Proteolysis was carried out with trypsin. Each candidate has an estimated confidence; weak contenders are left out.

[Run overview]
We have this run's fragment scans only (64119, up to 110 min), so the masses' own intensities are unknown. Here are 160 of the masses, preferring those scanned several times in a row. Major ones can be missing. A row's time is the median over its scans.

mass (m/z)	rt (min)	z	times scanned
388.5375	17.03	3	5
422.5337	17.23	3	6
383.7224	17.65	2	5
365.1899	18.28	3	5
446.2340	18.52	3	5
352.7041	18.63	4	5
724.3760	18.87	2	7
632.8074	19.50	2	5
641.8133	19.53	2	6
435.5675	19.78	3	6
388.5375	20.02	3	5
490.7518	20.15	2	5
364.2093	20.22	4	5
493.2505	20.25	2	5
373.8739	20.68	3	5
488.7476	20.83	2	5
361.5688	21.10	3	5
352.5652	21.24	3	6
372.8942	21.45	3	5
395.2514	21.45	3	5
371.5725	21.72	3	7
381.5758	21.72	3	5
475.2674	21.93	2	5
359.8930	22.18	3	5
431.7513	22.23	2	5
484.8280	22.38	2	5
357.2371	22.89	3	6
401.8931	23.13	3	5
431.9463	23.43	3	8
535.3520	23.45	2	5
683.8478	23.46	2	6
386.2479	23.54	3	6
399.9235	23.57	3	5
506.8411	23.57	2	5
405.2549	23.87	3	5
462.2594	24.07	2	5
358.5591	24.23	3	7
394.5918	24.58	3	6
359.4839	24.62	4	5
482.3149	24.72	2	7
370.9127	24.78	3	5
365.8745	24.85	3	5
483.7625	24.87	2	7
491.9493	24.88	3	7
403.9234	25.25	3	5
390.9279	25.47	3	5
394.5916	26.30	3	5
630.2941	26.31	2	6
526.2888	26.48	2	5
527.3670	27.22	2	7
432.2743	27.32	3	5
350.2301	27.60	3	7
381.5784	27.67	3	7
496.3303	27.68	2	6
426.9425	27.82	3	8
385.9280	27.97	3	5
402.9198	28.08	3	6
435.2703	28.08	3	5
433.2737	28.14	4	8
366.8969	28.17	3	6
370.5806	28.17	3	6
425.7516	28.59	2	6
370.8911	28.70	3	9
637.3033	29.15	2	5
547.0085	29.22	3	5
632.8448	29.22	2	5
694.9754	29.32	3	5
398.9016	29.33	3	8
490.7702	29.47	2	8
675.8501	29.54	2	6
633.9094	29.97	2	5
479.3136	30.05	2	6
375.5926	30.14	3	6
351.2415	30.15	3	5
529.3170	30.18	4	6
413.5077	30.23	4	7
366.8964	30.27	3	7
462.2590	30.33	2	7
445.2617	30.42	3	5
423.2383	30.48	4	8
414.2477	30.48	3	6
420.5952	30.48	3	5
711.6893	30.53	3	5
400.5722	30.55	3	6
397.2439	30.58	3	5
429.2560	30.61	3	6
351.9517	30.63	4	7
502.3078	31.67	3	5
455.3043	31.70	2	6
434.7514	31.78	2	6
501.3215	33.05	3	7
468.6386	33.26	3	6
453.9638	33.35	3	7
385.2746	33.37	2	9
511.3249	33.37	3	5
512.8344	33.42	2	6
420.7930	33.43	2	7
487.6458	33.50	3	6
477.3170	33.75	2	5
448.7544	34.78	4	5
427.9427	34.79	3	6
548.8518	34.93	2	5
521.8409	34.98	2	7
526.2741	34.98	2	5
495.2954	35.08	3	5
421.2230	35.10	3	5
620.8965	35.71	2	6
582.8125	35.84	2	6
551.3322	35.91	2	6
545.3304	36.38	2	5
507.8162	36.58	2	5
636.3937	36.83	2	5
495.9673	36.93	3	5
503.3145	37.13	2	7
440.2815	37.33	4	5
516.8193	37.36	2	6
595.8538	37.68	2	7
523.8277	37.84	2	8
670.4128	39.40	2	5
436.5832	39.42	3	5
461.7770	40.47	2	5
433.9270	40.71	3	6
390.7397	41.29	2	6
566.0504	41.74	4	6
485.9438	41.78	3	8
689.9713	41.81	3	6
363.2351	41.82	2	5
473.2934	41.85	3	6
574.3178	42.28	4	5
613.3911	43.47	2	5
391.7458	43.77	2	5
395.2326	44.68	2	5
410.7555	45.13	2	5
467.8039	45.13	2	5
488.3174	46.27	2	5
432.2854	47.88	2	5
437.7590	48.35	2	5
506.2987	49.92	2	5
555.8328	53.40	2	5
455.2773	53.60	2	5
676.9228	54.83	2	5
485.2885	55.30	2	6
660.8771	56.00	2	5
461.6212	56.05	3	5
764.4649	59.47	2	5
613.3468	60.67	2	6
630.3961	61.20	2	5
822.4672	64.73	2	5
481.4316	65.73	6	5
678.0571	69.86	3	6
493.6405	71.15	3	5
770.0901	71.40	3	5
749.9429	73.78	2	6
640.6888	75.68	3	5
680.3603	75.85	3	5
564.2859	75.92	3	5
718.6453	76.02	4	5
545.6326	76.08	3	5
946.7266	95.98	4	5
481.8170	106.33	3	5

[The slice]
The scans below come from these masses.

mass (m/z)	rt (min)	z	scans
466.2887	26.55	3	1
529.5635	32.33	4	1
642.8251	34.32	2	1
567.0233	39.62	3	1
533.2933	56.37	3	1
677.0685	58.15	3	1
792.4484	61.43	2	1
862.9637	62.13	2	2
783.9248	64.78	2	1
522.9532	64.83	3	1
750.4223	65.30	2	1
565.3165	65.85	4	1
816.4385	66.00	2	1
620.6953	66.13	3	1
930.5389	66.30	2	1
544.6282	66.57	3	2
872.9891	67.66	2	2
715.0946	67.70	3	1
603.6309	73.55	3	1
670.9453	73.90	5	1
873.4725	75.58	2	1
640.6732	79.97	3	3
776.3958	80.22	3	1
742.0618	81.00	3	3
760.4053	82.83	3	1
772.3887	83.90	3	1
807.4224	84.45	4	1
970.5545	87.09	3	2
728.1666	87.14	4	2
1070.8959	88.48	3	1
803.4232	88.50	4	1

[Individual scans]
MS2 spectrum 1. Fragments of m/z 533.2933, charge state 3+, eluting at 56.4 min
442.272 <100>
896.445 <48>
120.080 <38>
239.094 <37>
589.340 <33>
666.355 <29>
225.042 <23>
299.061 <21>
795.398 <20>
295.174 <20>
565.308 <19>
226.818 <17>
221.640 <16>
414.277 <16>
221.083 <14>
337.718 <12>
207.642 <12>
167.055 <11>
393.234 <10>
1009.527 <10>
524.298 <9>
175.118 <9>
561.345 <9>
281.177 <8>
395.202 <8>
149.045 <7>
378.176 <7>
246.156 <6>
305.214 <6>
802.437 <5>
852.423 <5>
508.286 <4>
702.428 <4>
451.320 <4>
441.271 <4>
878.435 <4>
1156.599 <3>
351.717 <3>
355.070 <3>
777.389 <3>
Call: [TMTpro]-HFITETGIGYR [0.99]
Annotation:
442.272,b1
896.445,y8
120.080,imm. F
589.340,b2
666.355,y6
795.398,y7
295.174,b2²⁺
565.308,y5
221.640,b1²⁺
414.277,a1
393.234,b4-H2O²⁺
1009.527,y9
175.118,y1
561.345,a2
395.202,y3
378.176,y3-NH3
305.214,intact tag
508.286,y4
702.428,b3
878.435,y8-H2O
1156.599,y10
351.717,b3²⁺
777.389,y7-H2O

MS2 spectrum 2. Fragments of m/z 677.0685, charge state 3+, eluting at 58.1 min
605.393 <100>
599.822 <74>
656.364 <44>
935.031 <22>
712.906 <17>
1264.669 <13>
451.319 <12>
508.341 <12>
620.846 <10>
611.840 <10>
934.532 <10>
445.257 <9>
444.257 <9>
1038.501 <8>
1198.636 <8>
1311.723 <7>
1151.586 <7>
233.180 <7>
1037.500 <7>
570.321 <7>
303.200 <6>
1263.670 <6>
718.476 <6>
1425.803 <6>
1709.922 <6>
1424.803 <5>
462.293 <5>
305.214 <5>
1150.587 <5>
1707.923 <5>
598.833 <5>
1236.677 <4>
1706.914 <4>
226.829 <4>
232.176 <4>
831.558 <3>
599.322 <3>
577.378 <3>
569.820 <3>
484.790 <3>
Call: [TMTpro]-K[TMTpro]GEC[Carbamidomethyl]DLIPGK[TMTpro] [0.99]
Annotation:
605.393,y3
599.822,b5²⁺
656.364,b6²⁺
712.906,b7²⁺
451.319,y1
508.341,y2
1198.636,b5
1311.723,b6
303.200,y3²⁺
718.476,y4
1425.803,b7 iso1
1424.803,b7
462.293,b3²⁺
305.214,intact tag
831.558,y5

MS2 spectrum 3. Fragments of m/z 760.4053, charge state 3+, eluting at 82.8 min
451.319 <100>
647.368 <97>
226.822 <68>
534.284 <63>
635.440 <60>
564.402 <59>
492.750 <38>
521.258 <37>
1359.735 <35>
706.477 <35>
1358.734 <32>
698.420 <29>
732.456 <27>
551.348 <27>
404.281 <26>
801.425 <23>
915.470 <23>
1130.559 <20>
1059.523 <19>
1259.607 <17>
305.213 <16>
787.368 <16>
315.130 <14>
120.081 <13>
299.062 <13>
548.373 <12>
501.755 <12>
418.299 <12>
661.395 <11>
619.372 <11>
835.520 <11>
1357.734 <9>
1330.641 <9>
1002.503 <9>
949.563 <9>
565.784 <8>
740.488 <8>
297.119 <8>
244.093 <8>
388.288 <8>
Call: [TMTpro]-VFFCNSGAEANEAALK[TMTpro] [0.99]
Annotation:
451.319,y1
635.440,y3
564.402,y2
706.477,y4
698.420,b3
551.348,b2
404.281,b1
801.425,b4
915.470,b5
1130.559,b8
1059.523,b7
1259.607,b9
305.213,intact tag
315.130,internal-EAN
120.081,imm. F
835.520,y5
1330.641,b10
1002.503,b6
949.563,y6
297.119,internal-EAN-H2O
244.093,internal-NE

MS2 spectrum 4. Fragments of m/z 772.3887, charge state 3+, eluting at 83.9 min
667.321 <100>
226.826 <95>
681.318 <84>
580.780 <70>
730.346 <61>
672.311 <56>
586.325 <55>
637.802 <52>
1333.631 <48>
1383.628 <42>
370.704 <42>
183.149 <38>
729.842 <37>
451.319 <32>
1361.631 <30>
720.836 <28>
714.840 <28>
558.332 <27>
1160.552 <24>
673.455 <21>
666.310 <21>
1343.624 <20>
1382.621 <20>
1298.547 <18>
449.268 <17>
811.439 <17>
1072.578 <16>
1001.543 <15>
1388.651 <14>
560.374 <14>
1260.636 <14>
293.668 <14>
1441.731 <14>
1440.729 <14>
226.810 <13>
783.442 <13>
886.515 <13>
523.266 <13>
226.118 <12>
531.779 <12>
Call: [TMTpro]-SGHPGAPM[Oxidation]GMADIAEVLWR [0.85] / another sequence or form [0.15]
Annotation:
586.325,b3
370.704,b5²⁺
558.332,a3
449.268,b2
811.439,b6
1072.578,y9
1001.543,y8
1260.636,y11
293.668,b3²⁺
1441.731,y13-CH4SO iso1
1440.729,y13-CH4SO
783.442,a6
886.515,y7

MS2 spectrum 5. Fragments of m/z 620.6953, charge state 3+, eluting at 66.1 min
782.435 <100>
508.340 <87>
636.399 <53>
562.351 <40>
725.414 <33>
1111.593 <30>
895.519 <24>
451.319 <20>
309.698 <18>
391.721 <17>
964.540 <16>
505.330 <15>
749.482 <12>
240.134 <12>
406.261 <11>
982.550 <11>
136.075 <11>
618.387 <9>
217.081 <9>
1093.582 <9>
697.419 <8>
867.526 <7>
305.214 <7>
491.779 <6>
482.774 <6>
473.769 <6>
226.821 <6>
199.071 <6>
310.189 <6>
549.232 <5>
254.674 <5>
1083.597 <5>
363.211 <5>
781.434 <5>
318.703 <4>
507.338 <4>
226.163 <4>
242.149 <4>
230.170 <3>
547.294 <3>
Call: [TMTpro]-TVGYGLSEIQGK[TMTpro] [0.99]
Annotation:
782.435,b5
508.340,y2
636.399,y3
562.351,b3
725.414,b4
1111.593,b8
895.519,b6
451.319,y1
964.540,b7-H2O
505.330,b2
749.482,y4
406.261,b1
982.550,b7
136.075,imm. Y
618.387,y3-H2O
217.081,internal-SE
1093.582,b8-H2O
697.419,a4
867.526,a6
305.214,intact tag
199.071,internal-SE-H2O
310.189,y3-NH3²⁺
254.674,y2²⁺
1083.597,a8
318.703,y3²⁺
226.163,y1²⁺
242.149,internal-IQ

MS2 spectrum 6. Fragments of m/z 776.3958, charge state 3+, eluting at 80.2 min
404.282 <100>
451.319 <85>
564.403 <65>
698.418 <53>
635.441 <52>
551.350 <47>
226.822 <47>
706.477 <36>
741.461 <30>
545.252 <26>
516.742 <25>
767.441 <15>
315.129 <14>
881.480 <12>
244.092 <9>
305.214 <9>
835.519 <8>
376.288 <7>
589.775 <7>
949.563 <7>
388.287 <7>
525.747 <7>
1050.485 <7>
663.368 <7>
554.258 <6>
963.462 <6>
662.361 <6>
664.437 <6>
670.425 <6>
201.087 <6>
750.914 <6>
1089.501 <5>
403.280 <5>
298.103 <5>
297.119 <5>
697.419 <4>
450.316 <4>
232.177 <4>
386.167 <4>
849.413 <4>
Relative to scan 3, this peptide measures about 47.97 Da heavier. Recurring here: scan 3's b2, b3, y1, y2, y3, y4, y5 and y6. Shifted by that mass: that scan's b4 to 849.413, b5 to 963.462, b6 to 1050.485.
Call: [TMTpro]-VFFC[Trioxidation]NSGAEANEAALK[TMTpro] [0.90]
Annotation:
404.282,b1
451.319,y1
564.403,y2
698.418,b3
635.441,y3
551.350,b2
706.477,y4
315.129,internal-EAN
244.092,internal-NE
305.214,intact tag
835.519,y5
376.288,a1
949.563,y6
1050.485,b6
963.462,b5
670.425,a3
201.087,internal-AE
1089.501,b7-H2O
297.119,internal-EAN-H2O
386.167,internal-AEAN
849.413,b4

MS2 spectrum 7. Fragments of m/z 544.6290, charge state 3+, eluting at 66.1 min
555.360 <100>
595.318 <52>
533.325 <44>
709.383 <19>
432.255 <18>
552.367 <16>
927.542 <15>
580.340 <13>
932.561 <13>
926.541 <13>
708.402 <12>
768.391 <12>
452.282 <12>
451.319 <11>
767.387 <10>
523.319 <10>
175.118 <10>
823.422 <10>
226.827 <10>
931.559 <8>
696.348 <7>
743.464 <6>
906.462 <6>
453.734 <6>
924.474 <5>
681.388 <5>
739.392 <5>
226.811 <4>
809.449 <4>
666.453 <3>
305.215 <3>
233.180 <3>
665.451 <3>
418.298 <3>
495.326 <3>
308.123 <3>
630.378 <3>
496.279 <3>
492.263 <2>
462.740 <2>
Call: [TMTpro]-FAGENTIYGSIR [0.99]
Annotation:
595.318,y5
709.383,b4
432.255,y4
580.340,b3
708.402,y6
452.282,b1
523.319,b2
175.118,y1
823.422,b5
906.462,b6-H2O
453.734,y8-NH3²⁺
924.474,b6
681.388,a4
809.449,y7
305.215,intact tag
495.326,a2
308.123,internal-YGS

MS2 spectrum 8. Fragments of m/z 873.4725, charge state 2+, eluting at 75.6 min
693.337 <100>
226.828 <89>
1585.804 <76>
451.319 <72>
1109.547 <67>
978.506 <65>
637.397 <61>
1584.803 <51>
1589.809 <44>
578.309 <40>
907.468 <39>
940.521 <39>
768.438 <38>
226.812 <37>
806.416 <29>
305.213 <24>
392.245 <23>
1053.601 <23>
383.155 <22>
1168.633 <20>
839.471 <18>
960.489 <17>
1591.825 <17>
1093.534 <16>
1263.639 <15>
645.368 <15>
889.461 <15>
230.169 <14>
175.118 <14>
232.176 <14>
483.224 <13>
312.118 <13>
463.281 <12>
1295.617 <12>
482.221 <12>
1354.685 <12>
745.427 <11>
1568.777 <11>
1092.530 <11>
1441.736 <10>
Call: [TMTpro]-SADDITAMWK[TMTpro] [0.99]
Annotation:
693.337,b4
451.319,y1
1109.547,b8
978.506,b7
637.397,y2
578.309,b3
907.468,b6
940.521,y5
768.438,y3
806.416,b5
305.213,intact tag
392.245,b1
1053.601,y6
1168.633,y7
839.471,y4
960.489,b7-H2O
889.461,b6-H2O
463.281,b2
1295.617,b9
1354.685,y9

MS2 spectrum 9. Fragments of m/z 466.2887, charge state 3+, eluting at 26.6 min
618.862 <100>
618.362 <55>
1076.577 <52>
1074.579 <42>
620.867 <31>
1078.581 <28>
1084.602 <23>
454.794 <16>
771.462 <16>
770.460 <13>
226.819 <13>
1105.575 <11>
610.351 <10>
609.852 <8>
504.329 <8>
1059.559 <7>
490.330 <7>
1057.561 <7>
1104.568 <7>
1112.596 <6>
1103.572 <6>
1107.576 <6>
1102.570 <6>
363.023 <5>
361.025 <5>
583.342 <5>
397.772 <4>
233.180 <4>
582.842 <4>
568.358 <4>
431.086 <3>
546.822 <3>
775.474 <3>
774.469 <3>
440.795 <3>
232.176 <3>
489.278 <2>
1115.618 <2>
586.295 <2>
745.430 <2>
Call: [TMTpro]-GK[TMTpro]NVQSR [0.90]
Annotation:
454.794,b3²⁺
504.329,b4²⁺
397.772,b2²⁺
568.358,b5²⁺
489.278,y4
586.295,y5-NH3

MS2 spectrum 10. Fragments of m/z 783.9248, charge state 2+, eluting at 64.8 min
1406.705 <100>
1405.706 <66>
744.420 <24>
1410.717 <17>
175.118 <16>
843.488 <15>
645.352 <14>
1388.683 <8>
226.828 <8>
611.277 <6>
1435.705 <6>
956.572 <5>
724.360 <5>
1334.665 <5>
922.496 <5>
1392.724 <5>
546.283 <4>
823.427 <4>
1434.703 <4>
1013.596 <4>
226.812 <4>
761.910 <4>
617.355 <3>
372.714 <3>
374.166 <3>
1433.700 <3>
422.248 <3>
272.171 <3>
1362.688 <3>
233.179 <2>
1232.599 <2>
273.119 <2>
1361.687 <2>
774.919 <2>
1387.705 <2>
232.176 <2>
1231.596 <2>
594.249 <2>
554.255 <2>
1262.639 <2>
Call: [TMTpro]-D[Dehydrated]GSVVVLGYTDR [0.50] / [TMTpro]-DGS[Dehydrated]VVVLGYTDR [0.35]
Annotation (first sequence):
744.420,b5
175.118,y1
843.488,b6
645.352,b4
611.277,y5
956.572,b7
724.360,y6
922.496,y8
1392.724,b11
546.283,b3
823.427,y7
1013.596,b8
617.355,a4
374.166,y3-NH3
273.119,y2-NH3
774.919,parent-H2O²⁺
594.249,y5-NH3
554.255,y4

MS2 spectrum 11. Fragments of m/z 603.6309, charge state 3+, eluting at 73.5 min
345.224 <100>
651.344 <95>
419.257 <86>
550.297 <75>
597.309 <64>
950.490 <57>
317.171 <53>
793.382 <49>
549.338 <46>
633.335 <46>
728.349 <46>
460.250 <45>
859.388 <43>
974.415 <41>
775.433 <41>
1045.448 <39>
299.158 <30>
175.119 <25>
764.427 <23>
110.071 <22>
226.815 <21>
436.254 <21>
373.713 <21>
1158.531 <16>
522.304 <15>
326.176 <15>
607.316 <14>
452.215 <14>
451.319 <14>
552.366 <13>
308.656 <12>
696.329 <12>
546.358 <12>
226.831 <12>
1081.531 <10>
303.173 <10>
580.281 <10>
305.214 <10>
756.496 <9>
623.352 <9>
Call: [TMTpro]-NMTLADMMHDGLR [0.99]
Annotation:
345.224,y3
651.344,b3
419.257,b1
550.297,b2
597.309,y5
950.490,b6
633.335,b3-H2O
728.349,y6
460.250,y4
859.388,y7
974.415,y8
1045.448,y9
299.158,y5²⁺
175.119,y1
764.427,b4
110.071,imm. H
1158.531,y10
522.304,a2
1081.531,b7
580.281,y5-NH3
305.214,intact tag
623.352,a3

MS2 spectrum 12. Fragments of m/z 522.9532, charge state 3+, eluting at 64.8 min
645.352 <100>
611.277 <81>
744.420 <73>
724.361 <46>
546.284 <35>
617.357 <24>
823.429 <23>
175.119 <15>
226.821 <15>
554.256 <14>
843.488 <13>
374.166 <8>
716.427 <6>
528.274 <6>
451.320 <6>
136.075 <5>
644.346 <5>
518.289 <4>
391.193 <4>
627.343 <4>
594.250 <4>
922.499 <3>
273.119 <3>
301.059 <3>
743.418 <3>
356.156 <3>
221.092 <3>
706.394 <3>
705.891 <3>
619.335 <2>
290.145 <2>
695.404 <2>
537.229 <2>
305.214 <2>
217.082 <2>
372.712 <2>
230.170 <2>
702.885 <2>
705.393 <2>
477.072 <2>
Call: [TMTpro]-D[Dehydrated]GSVVVLGYTDR [0.50] / [TMTpro]-DGS[Dehydrated]VVVLGYTDR [0.35]
Annotation (first sequence):
645.352,b4
611.277,y5
744.420,b5
724.361,y6
546.284,b3
617.357,a4
823.429,y7
175.119,y1
554.256,y4
843.488,b6
374.166,y3-NH3
716.427,a5
528.274,b3-H2O
136.075,imm. Y
518.289,a3
391.193,y3
627.343,b4-H2O
594.250,y5-NH3
922.499,y8
273.119,y2-NH3
221.092,internal-GY
290.145,y2
537.229,y4-NH3
305.214,intact tag
217.082,internal-TD

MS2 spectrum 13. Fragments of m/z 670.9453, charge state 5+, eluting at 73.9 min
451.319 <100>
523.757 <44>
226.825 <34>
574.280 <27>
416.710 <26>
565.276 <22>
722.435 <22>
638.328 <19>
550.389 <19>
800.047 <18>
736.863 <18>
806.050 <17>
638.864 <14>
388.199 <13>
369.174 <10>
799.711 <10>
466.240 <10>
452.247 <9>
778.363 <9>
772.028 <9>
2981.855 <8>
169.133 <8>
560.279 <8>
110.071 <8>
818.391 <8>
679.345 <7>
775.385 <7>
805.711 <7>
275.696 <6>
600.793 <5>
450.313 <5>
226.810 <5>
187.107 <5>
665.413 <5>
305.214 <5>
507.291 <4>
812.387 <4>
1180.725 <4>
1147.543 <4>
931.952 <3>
Call: [TMTpro]-MAMHGVDTPIDYLNSHGTSTPVGDVK[TMTpro] [0.99]
Annotation:
451.319,y1
523.757,b7²⁺
574.280,b8²⁺
416.710,b5²⁺
565.276,b8-H2O²⁺
722.435,y4
638.328,b3
550.389,y2
736.863,b11²⁺
388.199,b4²⁺
369.174,internal-PVGD
466.240,b6²⁺
110.071,imm. H
818.391,b12²⁺
679.345,b10²⁺
775.385,b4
275.696,y2²⁺
665.413,y3
305.214,intact tag
507.291,b2
1147.543,b8
931.952,b14²⁺

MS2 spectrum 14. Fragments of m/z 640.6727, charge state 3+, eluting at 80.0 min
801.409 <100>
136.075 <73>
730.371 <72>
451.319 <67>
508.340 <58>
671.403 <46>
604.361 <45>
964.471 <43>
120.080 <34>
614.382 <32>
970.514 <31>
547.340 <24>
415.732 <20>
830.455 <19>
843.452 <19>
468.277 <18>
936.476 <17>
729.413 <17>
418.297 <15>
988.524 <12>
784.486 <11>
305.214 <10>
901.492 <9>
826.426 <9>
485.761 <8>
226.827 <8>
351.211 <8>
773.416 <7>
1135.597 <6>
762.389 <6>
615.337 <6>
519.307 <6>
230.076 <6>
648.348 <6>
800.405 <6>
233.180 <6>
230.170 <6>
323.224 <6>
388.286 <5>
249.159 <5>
Call: [TMTpro]-YFDAYLNDYK[TMTpro] [0.99]
Annotation:
801.409,b4
136.075,imm. Y
730.371,b3
451.319,y1
964.471,b5
120.080,imm. F
614.382,y2
843.452,y4
468.277,b1
936.476,a5
729.413,y3
305.214,intact tag
826.426,y4-NH3
773.416,a4
230.076,internal-ND
Likely also present: [TMTpro]-LEGPEASFLYGK[TMTpro] (3+), giving y2 508.340, b2 547.340, b3 604.361, y3 671.403, y4 784.486, b5 830.455, b6 901.492, b7 988.524, b8 1135.597

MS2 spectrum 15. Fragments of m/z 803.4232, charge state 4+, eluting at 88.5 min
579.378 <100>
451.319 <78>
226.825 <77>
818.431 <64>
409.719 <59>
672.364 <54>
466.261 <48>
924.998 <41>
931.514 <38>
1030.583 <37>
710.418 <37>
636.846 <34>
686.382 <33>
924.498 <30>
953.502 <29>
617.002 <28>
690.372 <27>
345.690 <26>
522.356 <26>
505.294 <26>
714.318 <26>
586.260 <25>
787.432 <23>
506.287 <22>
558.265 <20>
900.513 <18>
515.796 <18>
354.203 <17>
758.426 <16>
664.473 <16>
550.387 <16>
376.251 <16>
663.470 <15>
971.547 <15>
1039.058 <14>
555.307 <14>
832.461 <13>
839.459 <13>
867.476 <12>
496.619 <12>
Call: [TMTpro]-AEGQQLVNQAMGGILQDSINEMGAK[TMTpro] [0.99]
Annotation:
579.378,y3
451.319,y1
818.431,b5
672.364,b4-H2O
931.514,b6
1030.583,b7
710.418,y4
953.502,y6
690.372,b4
522.356,y2
505.294,b2
376.251,b1
839.459,y5

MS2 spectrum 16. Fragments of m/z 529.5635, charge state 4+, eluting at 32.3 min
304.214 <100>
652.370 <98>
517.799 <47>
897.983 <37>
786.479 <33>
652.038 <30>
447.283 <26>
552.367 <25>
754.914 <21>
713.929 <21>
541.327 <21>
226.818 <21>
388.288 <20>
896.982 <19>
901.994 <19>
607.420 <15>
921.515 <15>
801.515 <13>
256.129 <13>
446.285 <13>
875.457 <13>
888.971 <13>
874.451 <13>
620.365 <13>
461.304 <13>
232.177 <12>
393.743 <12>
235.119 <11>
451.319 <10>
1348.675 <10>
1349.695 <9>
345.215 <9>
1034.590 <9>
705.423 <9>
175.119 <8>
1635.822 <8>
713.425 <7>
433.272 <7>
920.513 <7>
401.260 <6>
Call: [TMTpro]-QK[TMTpro]TN[Deamidated]GTPGDK[TMTpro]R [0.98]
Annotation:
304.214,y2²⁺
517.799,y7²⁺
754.914,b9²⁺
541.327,b4²⁺
607.420,y2
256.129,internal-GTP
620.365,b6²⁺
1034.590,y7
705.423,y3-NH3
175.119,y1
433.272,b1

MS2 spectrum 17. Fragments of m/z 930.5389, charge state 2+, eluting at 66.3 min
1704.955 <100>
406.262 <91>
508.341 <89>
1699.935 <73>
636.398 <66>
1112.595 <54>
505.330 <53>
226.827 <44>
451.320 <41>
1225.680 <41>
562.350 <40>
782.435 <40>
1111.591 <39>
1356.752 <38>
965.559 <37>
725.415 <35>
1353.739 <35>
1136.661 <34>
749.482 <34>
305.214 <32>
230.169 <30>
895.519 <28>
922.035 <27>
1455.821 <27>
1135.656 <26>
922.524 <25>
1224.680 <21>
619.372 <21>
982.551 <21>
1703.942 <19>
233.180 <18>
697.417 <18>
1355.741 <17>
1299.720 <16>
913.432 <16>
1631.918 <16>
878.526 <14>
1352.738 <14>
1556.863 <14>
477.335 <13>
The same neutral mass as scan 5, in a different charge state and at about the same time. Shared peaks include that scan's b5, b6, b7, b8, y1, y2, y3 and y4.
Call: [TMTpro]-TVGYGLSEIQGK[TMTpro] [0.99]
Annotation:
406.262,b1
508.341,y2
636.398,y3
1112.595,b8 iso1
505.330,b2
451.320,y1
562.350,b3
782.435,b5
1111.591,b8
965.559,y6
725.415,b4
1136.661,y8 iso1
749.482,y4
305.214,intact tag
895.519,b6
1135.656,y8
1224.680,b9
619.372,y3-NH3
982.551,b7
697.417,a4
1355.741,y10
878.526,y5
1352.738,b10
477.335,a2

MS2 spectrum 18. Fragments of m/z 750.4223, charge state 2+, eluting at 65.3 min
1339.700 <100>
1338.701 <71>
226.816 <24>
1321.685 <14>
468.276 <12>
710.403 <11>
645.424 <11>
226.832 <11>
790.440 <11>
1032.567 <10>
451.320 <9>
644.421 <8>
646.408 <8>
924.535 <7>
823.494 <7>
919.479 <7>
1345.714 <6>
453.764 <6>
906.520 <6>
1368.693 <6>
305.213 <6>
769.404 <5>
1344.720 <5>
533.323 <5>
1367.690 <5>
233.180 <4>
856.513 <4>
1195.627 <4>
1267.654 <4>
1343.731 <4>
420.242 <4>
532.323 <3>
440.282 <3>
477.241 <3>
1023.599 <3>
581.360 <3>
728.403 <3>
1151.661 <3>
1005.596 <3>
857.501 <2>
Call: [TMTpro]-YLELTVQSSR [0.99]
Annotation:
468.276,b1
710.403,b3
790.440,y7
1032.567,y9
924.535,b5
823.494,b4
919.479,y8
906.520,b5-H2O
305.213,intact tag
440.282,a1
477.241,y4
1023.599,b6
581.360,b2
1151.661,b7
1005.596,b6-H2O

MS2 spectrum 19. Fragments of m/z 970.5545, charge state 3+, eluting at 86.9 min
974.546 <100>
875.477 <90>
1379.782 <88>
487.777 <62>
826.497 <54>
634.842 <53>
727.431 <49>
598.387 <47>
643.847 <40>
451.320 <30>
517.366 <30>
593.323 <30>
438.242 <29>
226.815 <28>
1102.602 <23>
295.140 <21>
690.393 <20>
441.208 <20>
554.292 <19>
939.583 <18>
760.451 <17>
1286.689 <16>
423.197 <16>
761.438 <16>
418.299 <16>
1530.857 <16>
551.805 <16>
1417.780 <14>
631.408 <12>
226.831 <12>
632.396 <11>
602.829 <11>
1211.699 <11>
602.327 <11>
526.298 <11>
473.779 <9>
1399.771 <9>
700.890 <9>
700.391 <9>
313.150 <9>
Call: [TMTpro]-LVNEN[Deamidated]VQTTLIPAGGSAIVEFK[TMTpro] [0.70] / [TMTpro]-LVN[Deamidated]ENVQTTLIPAGGSAIVEFK[TMTpro] [0.25]
Annotation (first sequence):
974.546,b6
875.477,b5
1379.782,y11
826.497,y4
727.431,y3
598.387,y2
451.320,y1
517.366,b2
1102.602,b7
690.393,y11²⁺
441.208,internal-PAGGSA
939.583,y5
760.451,b4
1286.689,b9-H2O
418.299,b1
1530.857,b11
1417.780,b10
631.408,b3
1211.699,y9
1399.771,b10-H2O

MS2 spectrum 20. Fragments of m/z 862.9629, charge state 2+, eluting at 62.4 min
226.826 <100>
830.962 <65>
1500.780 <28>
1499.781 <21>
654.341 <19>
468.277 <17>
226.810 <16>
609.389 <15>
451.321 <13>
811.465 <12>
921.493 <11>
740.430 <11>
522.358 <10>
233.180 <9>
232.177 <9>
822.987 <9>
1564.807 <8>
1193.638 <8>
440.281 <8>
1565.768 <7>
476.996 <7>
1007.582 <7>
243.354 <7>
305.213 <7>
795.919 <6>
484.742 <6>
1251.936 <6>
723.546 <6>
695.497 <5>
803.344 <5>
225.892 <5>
Call: [TMTpro]-YADM[Oxidation]LAMSAK[TMTpro] [0.99]
Annotation:
830.962,parent-CH4SO²⁺
654.341,b3
468.277,b1
609.389,y3
451.321,y1
811.465,y5
921.493,b6-CH4SO
740.430,y4
522.358,y2
440.281,a1
1007.582,y7-CH4SO
305.213,intact tag

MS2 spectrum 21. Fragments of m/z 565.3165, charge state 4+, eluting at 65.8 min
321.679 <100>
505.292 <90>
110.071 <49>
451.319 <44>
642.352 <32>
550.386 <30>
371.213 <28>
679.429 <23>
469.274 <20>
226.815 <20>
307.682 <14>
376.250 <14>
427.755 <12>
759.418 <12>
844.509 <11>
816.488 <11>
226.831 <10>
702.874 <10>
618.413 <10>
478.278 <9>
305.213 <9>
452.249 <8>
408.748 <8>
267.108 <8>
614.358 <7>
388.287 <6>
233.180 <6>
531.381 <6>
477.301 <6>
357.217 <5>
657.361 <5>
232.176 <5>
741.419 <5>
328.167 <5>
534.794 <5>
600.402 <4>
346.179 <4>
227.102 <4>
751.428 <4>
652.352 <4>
Call: [TMTpro]-AEHVLTMLNEHEVK[TMTpro] [0.99]
Annotation:
321.679,b3²⁺
505.292,b2
110.071,imm. H
451.319,y1
642.352,b3
550.386,y2
371.213,b4²⁺
679.429,y3
469.274,b6-H2O²⁺
376.250,b1
427.755,b5²⁺
759.418,y10²⁺
816.488,y4
702.874,y9²⁺
478.278,b6²⁺
305.213,intact tag
408.748,y4²⁺
267.108,internal-EH
614.358,a3
477.301,a2
657.361,b9²⁺
741.419,b4
328.167,internal-LTM-H2O
534.794,b7-H2O²⁺
346.179,internal-LTM
652.352,y8²⁺

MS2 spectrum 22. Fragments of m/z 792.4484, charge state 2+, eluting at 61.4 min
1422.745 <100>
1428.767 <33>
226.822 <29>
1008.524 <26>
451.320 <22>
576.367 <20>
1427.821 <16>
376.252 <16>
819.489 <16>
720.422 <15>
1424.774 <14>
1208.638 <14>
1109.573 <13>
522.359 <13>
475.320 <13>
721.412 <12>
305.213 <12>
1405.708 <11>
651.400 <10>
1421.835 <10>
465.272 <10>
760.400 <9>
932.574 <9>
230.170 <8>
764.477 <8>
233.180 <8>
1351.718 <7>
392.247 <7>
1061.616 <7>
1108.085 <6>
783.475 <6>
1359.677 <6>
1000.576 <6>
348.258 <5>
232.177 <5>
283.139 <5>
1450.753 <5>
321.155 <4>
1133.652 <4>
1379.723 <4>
Call: [TMTpro]-AVTPGQAAVFYR [0.90]
Annotation:
1008.524,y9
576.367,b3
376.252,b1
1208.638,y11
1109.573,y10
475.320,b2
305.213,intact tag
1000.576,b8
348.258,a1
283.139,internal-PGQ
321.155,y2-NH3

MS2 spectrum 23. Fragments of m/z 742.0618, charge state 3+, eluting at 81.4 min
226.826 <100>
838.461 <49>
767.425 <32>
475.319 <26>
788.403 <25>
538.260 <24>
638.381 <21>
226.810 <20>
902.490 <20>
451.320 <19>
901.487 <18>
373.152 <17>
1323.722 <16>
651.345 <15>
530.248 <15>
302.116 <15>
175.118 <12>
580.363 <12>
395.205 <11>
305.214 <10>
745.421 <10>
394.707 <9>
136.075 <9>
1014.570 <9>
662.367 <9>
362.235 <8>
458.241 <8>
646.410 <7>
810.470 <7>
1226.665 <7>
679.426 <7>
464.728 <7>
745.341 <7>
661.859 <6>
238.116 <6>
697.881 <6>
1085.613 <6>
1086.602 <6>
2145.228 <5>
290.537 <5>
Call: [TMTpro]-GIYEAPGM[Oxidation]ALLHIAYER [0.99]
Annotation:
838.461,b5
767.425,b4
475.319,b2
788.403,y6
538.260,y4
638.381,b3
902.490,y7 iso1
901.487,y7
373.152,internal-APGM[Oxidation]
651.345,y5
302.116,internal-PGM[Oxidation]
175.118,y1
305.214,intact tag
394.707,y6²⁺
136.075,imm. Y
1014.570,y8
362.235,b1
810.470,a5
1085.613,y9

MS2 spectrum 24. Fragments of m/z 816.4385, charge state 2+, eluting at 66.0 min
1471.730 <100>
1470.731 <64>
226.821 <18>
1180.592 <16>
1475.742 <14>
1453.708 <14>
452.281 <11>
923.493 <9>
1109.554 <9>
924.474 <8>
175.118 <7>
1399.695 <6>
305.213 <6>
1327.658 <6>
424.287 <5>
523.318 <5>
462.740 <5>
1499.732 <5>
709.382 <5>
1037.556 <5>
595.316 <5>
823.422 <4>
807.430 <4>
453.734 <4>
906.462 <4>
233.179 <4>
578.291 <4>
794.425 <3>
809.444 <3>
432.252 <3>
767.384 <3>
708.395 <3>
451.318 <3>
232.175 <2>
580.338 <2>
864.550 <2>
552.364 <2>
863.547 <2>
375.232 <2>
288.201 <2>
Same neutral mass as scan 7, at another charge and at about the same time. The peaks in common include that scan's b4, b5, b6, y1, y4, y5, y6 and y7.
Call: [TMTpro]-FAGENTIYGSIR [0.99]
Annotation:
1180.592,y11
452.281,b1
923.493,y8
1109.554,y10
924.474,b6
175.118,y1
305.213,intact tag
1327.658,b10-NH3
424.287,a1
523.318,b2
709.382,b4
1037.556,b7
595.316,y5
823.422,b5
807.430,parent-H2O²⁺
453.734,y8-NH3²⁺
906.462,b6-H2O
578.291,y5-NH3
809.444,y7
432.252,y4
708.395,y6
580.338,b3
375.232,y3
288.201,y2

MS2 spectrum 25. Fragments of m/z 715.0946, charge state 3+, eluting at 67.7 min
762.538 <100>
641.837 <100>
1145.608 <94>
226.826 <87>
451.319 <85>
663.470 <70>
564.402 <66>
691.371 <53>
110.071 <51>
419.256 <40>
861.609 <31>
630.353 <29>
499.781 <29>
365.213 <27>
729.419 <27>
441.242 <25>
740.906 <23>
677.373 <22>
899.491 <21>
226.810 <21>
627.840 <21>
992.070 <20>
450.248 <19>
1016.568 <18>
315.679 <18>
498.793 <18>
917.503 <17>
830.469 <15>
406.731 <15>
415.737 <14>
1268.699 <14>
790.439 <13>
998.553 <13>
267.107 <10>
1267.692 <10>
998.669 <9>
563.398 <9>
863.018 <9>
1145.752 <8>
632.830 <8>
Call: [TMTpro]-NPNVTSVEHVVVLK[TMTpro] [0.99]
Annotation:
762.538,y4
641.837,b9²⁺
1145.608,b8
451.319,y1
663.470,y3
564.402,y2
691.371,b10²⁺
110.071,imm. H
419.256,b1
861.609,y5
630.353,b3
729.419,b4
740.906,b11²⁺
899.491,b6-H2O
1016.568,b7
917.503,b6
830.469,b5
790.439,b12²⁺
998.553,b7-H2O
267.107,internal-EH
998.669,y6
863.018,y13²⁺
632.830,b9-H2O²⁺

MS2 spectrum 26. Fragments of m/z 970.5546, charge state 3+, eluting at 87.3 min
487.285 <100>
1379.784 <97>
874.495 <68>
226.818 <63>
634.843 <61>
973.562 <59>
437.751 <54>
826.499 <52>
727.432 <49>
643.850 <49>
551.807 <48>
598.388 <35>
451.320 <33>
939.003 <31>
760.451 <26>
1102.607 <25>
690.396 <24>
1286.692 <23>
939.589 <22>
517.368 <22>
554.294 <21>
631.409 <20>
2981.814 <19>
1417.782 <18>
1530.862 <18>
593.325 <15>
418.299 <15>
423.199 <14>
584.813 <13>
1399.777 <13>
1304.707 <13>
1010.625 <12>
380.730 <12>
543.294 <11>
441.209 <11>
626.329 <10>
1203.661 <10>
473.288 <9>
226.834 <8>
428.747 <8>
Call: [TMTpro]-LVNENVQ[Deamidated]TTLIPAGGSAIVEFK[TMTpro] [0.99]
Annotation:
1379.784,y11
874.495,b5
973.562,b6
826.499,y4
727.432,y3
598.388,y2
451.320,y1
760.451,b4
1102.607,b7
690.396,y11²⁺
1286.692,b9-H2O
939.589,y5
517.368,b2
631.409,b3
1417.782,b10
1530.862,b11
418.299,b1
1399.777,b10-H2O
1304.707,b9
1010.625,y6
441.209,internal-PAGGSA
1203.661,b8

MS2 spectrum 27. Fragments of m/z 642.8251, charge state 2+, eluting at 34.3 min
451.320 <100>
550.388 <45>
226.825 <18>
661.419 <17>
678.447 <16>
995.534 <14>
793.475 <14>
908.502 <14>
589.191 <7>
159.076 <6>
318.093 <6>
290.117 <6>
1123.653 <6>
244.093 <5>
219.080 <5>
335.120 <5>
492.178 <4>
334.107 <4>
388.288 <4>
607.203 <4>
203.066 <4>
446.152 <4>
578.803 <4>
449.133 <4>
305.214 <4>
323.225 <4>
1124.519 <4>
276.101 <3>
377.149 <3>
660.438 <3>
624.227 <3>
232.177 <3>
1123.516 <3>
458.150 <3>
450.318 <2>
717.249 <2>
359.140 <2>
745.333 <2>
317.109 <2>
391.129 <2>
Call: TGMSDDQVK[TMTpro] [0.99]
Annotation:
451.320,y1
550.388,y2
661.419,y3-NH3
678.447,y3
995.534,y6
793.475,y4
908.502,y5
589.191,b6-H2O
159.076,b2
318.093,internal-SDD
290.117,b3
244.093,internal-DQ
219.080,internal-MS
492.178,b5
334.107,internal-MSD
607.203,b6
203.066,internal-SD
446.152,internal-SDDQ
449.133,internal-MSDD
305.214,intact tag
276.101,internal-GMS
377.149,b4
660.438,y3-H2O
717.249,b7-H2O
359.140,b4-H2O
391.129,internal-GMSD

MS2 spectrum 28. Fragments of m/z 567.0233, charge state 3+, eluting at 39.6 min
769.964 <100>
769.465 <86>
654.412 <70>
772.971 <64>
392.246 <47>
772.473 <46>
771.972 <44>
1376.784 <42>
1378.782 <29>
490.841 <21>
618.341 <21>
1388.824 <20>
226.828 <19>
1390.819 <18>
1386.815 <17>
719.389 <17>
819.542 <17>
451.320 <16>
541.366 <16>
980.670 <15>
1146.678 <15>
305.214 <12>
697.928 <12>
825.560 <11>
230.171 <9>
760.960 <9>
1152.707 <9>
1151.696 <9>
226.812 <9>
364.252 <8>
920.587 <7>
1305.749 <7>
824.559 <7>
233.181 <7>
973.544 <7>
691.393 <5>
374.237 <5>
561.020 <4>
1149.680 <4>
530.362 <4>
Call: [TMTpro]-SPETPK[TMTpro]K[TMTpro] [0.98]
Annotation:
654.412,y6²⁺
392.246,b1
490.841,y3²⁺
618.341,b3
719.389,b4
451.320,y1
541.366,y4²⁺
980.670,y3
305.214,intact tag
364.252,a1
691.393,a4
561.020,parent-H2O³⁺

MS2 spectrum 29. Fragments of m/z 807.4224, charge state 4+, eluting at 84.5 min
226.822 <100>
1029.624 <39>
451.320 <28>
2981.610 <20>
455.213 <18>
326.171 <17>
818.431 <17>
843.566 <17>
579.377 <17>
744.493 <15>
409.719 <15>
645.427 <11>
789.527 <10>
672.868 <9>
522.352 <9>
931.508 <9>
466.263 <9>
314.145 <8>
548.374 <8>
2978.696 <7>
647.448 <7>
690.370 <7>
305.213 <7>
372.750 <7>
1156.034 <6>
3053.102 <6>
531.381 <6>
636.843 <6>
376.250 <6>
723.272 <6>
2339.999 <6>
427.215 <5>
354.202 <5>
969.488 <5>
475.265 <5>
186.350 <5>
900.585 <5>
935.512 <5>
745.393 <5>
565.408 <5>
Relative to scan 15, the neutral mass is about 16.00 Da heavier. The peaks in common include that scan's b1, b4, b5, b6, y1, y2 and y3. Shifted by that mass: that scan's y6 to 969.488.
Call: [TMTpro]-AEGQQLVNQAMGGILQDSINEM[Oxidation]GAK[TMTpro] [0.85] / another sequence or form [0.15]
Annotation:
451.320,y1
818.431,b5
579.377,y3
522.352,y2
931.508,b6
690.370,b4
305.213,intact tag
376.250,b1
969.488,y6

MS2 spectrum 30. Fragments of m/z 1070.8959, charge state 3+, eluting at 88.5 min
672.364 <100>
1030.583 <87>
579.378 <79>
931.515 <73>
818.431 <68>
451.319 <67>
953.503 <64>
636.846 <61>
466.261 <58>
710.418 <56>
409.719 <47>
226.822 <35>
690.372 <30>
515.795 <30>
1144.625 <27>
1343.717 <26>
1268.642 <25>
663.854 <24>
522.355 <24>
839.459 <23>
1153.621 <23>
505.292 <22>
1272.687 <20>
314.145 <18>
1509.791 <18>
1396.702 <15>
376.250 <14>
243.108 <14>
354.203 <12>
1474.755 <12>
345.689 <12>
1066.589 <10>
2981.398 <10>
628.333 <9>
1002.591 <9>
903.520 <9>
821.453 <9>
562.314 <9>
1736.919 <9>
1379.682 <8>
The same neutral mass as scan 15, at another charge and at about the same time. Shared peaks include that scan's b6, b7, y1, y2, y3, y4, y5 and y6.
Call: [TMTpro]-AEGQQLVNQAMGGILQDSINEMGAK[TMTpro] [0.99]
Annotation:
672.364,b4-H2O
1030.583,b7
579.378,y3
931.515,b6
818.431,b5
451.319,y1
953.503,y6
710.418,y4
690.372,b4
1144.625,b8
1343.717,b10
1268.642,y9
522.355,y2
839.459,y5
1153.621,y8
505.292,b2
1272.687,b9
314.145,internal-GQQ
1509.791,y11
1396.702,y10
376.250,b1
243.108,internal-NQ
1474.755,b11
1066.589,y7
1002.591,a7
903.520,a6
821.453,y5-H2O
562.314,b3
1736.919,y14
1379.682,y10-NH3

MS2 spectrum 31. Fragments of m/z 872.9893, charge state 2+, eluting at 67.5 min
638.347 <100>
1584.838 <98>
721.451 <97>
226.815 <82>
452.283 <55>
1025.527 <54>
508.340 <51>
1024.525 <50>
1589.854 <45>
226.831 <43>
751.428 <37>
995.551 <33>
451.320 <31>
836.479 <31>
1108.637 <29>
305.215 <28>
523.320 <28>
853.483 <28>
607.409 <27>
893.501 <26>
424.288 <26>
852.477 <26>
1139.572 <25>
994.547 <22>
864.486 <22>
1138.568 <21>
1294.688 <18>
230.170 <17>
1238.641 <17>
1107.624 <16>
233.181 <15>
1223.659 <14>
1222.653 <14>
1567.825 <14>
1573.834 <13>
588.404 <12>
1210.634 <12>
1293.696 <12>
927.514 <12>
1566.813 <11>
Call: [TMTpro]-FADLTGN[Deamidated]NVGK[TMTpro] [0.99]
Annotation:
638.347,b3
721.451,y4
452.283,b1
1025.527,b7 iso1
508.340,y2
1024.525,b7
751.428,b4
451.320,y1
836.479,y5
305.215,intact tag
523.320,b2
853.483,b5 iso1
607.409,y3
893.501,y6
424.288,a1
852.477,b5
1139.572,b8 iso1
994.547,y7
1138.568,b8
1107.624,y8
1223.659,y9 iso1
1222.653,y9
1293.696,y10

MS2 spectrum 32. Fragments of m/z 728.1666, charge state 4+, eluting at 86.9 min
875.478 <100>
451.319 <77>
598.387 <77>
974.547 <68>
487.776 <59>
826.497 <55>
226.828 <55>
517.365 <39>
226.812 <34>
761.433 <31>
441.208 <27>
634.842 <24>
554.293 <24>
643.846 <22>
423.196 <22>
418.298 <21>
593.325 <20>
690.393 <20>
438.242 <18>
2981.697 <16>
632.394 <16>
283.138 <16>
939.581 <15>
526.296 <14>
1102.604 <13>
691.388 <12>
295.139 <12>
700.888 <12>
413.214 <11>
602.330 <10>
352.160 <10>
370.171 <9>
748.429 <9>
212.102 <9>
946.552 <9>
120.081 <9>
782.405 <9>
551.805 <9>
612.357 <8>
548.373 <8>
The same neutral mass as scan 26, in a different charge state and at about the same time. A modification may sit on another residue here, which would move the fragments between the two sites. Recurring here: that scan's b1, b2, b7, y1, y2, y4, y5 and y11²⁺.
Call: [TMTpro]-LVN[Deamidated]ENVQTTLIPAGGSAIVEFK[TMTpro] [0.99]
Annotation:
875.478,b5
451.319,y1
598.387,y2
974.547,b6
826.497,y4
517.365,b2
761.433,b4
441.208,internal-PAGGSA
418.298,b1
690.393,y11²⁺
632.394,b3
283.138,internal-PAGG
939.581,y5
1102.604,b7
370.171,internal-PAGGS
946.552,a6
120.081,imm. F

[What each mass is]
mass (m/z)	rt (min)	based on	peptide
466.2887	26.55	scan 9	[TMTpro]-GK[TMTpro]NVQSR
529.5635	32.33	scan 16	[TMTpro]-QK[TMTpro]TN[Deamidated]GTPGDK[TMTpro]R
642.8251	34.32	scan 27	TGMSDDQVK[TMTpro]
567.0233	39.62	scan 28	[TMTpro]-SPETPK[TMTpro]K[TMTpro]
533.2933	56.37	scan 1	[TMTpro]-HFITETGIGYR
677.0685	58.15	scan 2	[TMTpro]-K[TMTpro]GEC[Carbamidomethyl]DLIPGK[TMTpro]
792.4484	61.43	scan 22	[TMTpro]-AVTPGQAAVFYR
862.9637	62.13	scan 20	[TMTpro]-YADM[Oxidation]LAMSAK[TMTpro]
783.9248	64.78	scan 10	[TMTpro]-D[Dehydrated]GSVVVLGYTDR (site uncertain)
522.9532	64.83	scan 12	[TMTpro]-D[Dehydrated]GSVVVLGYTDR (site uncertain)
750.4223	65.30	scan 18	[TMTpro]-YLELTVQSSR
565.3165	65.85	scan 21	[TMTpro]-AEHVLTMLNEHEVK[TMTpro]
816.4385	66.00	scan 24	[TMTpro]-FAGENTIYGSIR
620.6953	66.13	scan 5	[TMTpro]-TVGYGLSEIQGK[TMTpro]
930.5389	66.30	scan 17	[TMTpro]-TVGYGLSEIQGK[TMTpro]
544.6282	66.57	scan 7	[TMTpro]-FAGENTIYGSIR
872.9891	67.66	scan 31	[TMTpro]-FADLTGN[Deamidated]NVGK[TMTpro]
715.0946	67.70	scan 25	[TMTpro]-NPNVTSVEHVVVLK[TMTpro]
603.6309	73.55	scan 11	[TMTpro]-NMTLADMMHDGLR
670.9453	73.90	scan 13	[TMTpro]-MAMHGVDTPIDYLNSHGTSTPVGDVK[TMTpro]
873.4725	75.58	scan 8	[TMTpro]-SADDITAMWK[TMTpro]
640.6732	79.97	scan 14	[TMTpro]-YFDAYLNDYK[TMTpro]
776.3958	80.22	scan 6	[TMTpro]-VFFC[Trioxidation]NSGAEANEAALK[TMTpro]
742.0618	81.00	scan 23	[TMTpro]-GIYEAPGM[Oxidation]ALLHIAYER
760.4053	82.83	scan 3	[TMTpro]-VFFCNSGAEANEAALK[TMTpro]
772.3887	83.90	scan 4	[TMTpro]-SGHPGAPM[Oxidation]GMADIAEVLWR
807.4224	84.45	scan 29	[TMTpro]-AEGQQLVNQAMGGILQDSINEM[Oxidation]GAK[TMTpro]
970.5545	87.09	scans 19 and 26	[TMTpro]-LVNENVQ[Deamidated]TTLIPAGGSAIVEFK[TMTpro]
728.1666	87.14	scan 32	[TMTpro]-LVN[Deamidated]ENVQTTLIPAGGSAIVEFK[TMTpro]
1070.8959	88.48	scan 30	[TMTpro]-AEGQQLVNQAMGGILQDSINEMGAK[TMTpro]
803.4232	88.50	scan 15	[TMTpro]-AEGQQLVNQAMGGILQDSINEMGAK[TMTpro]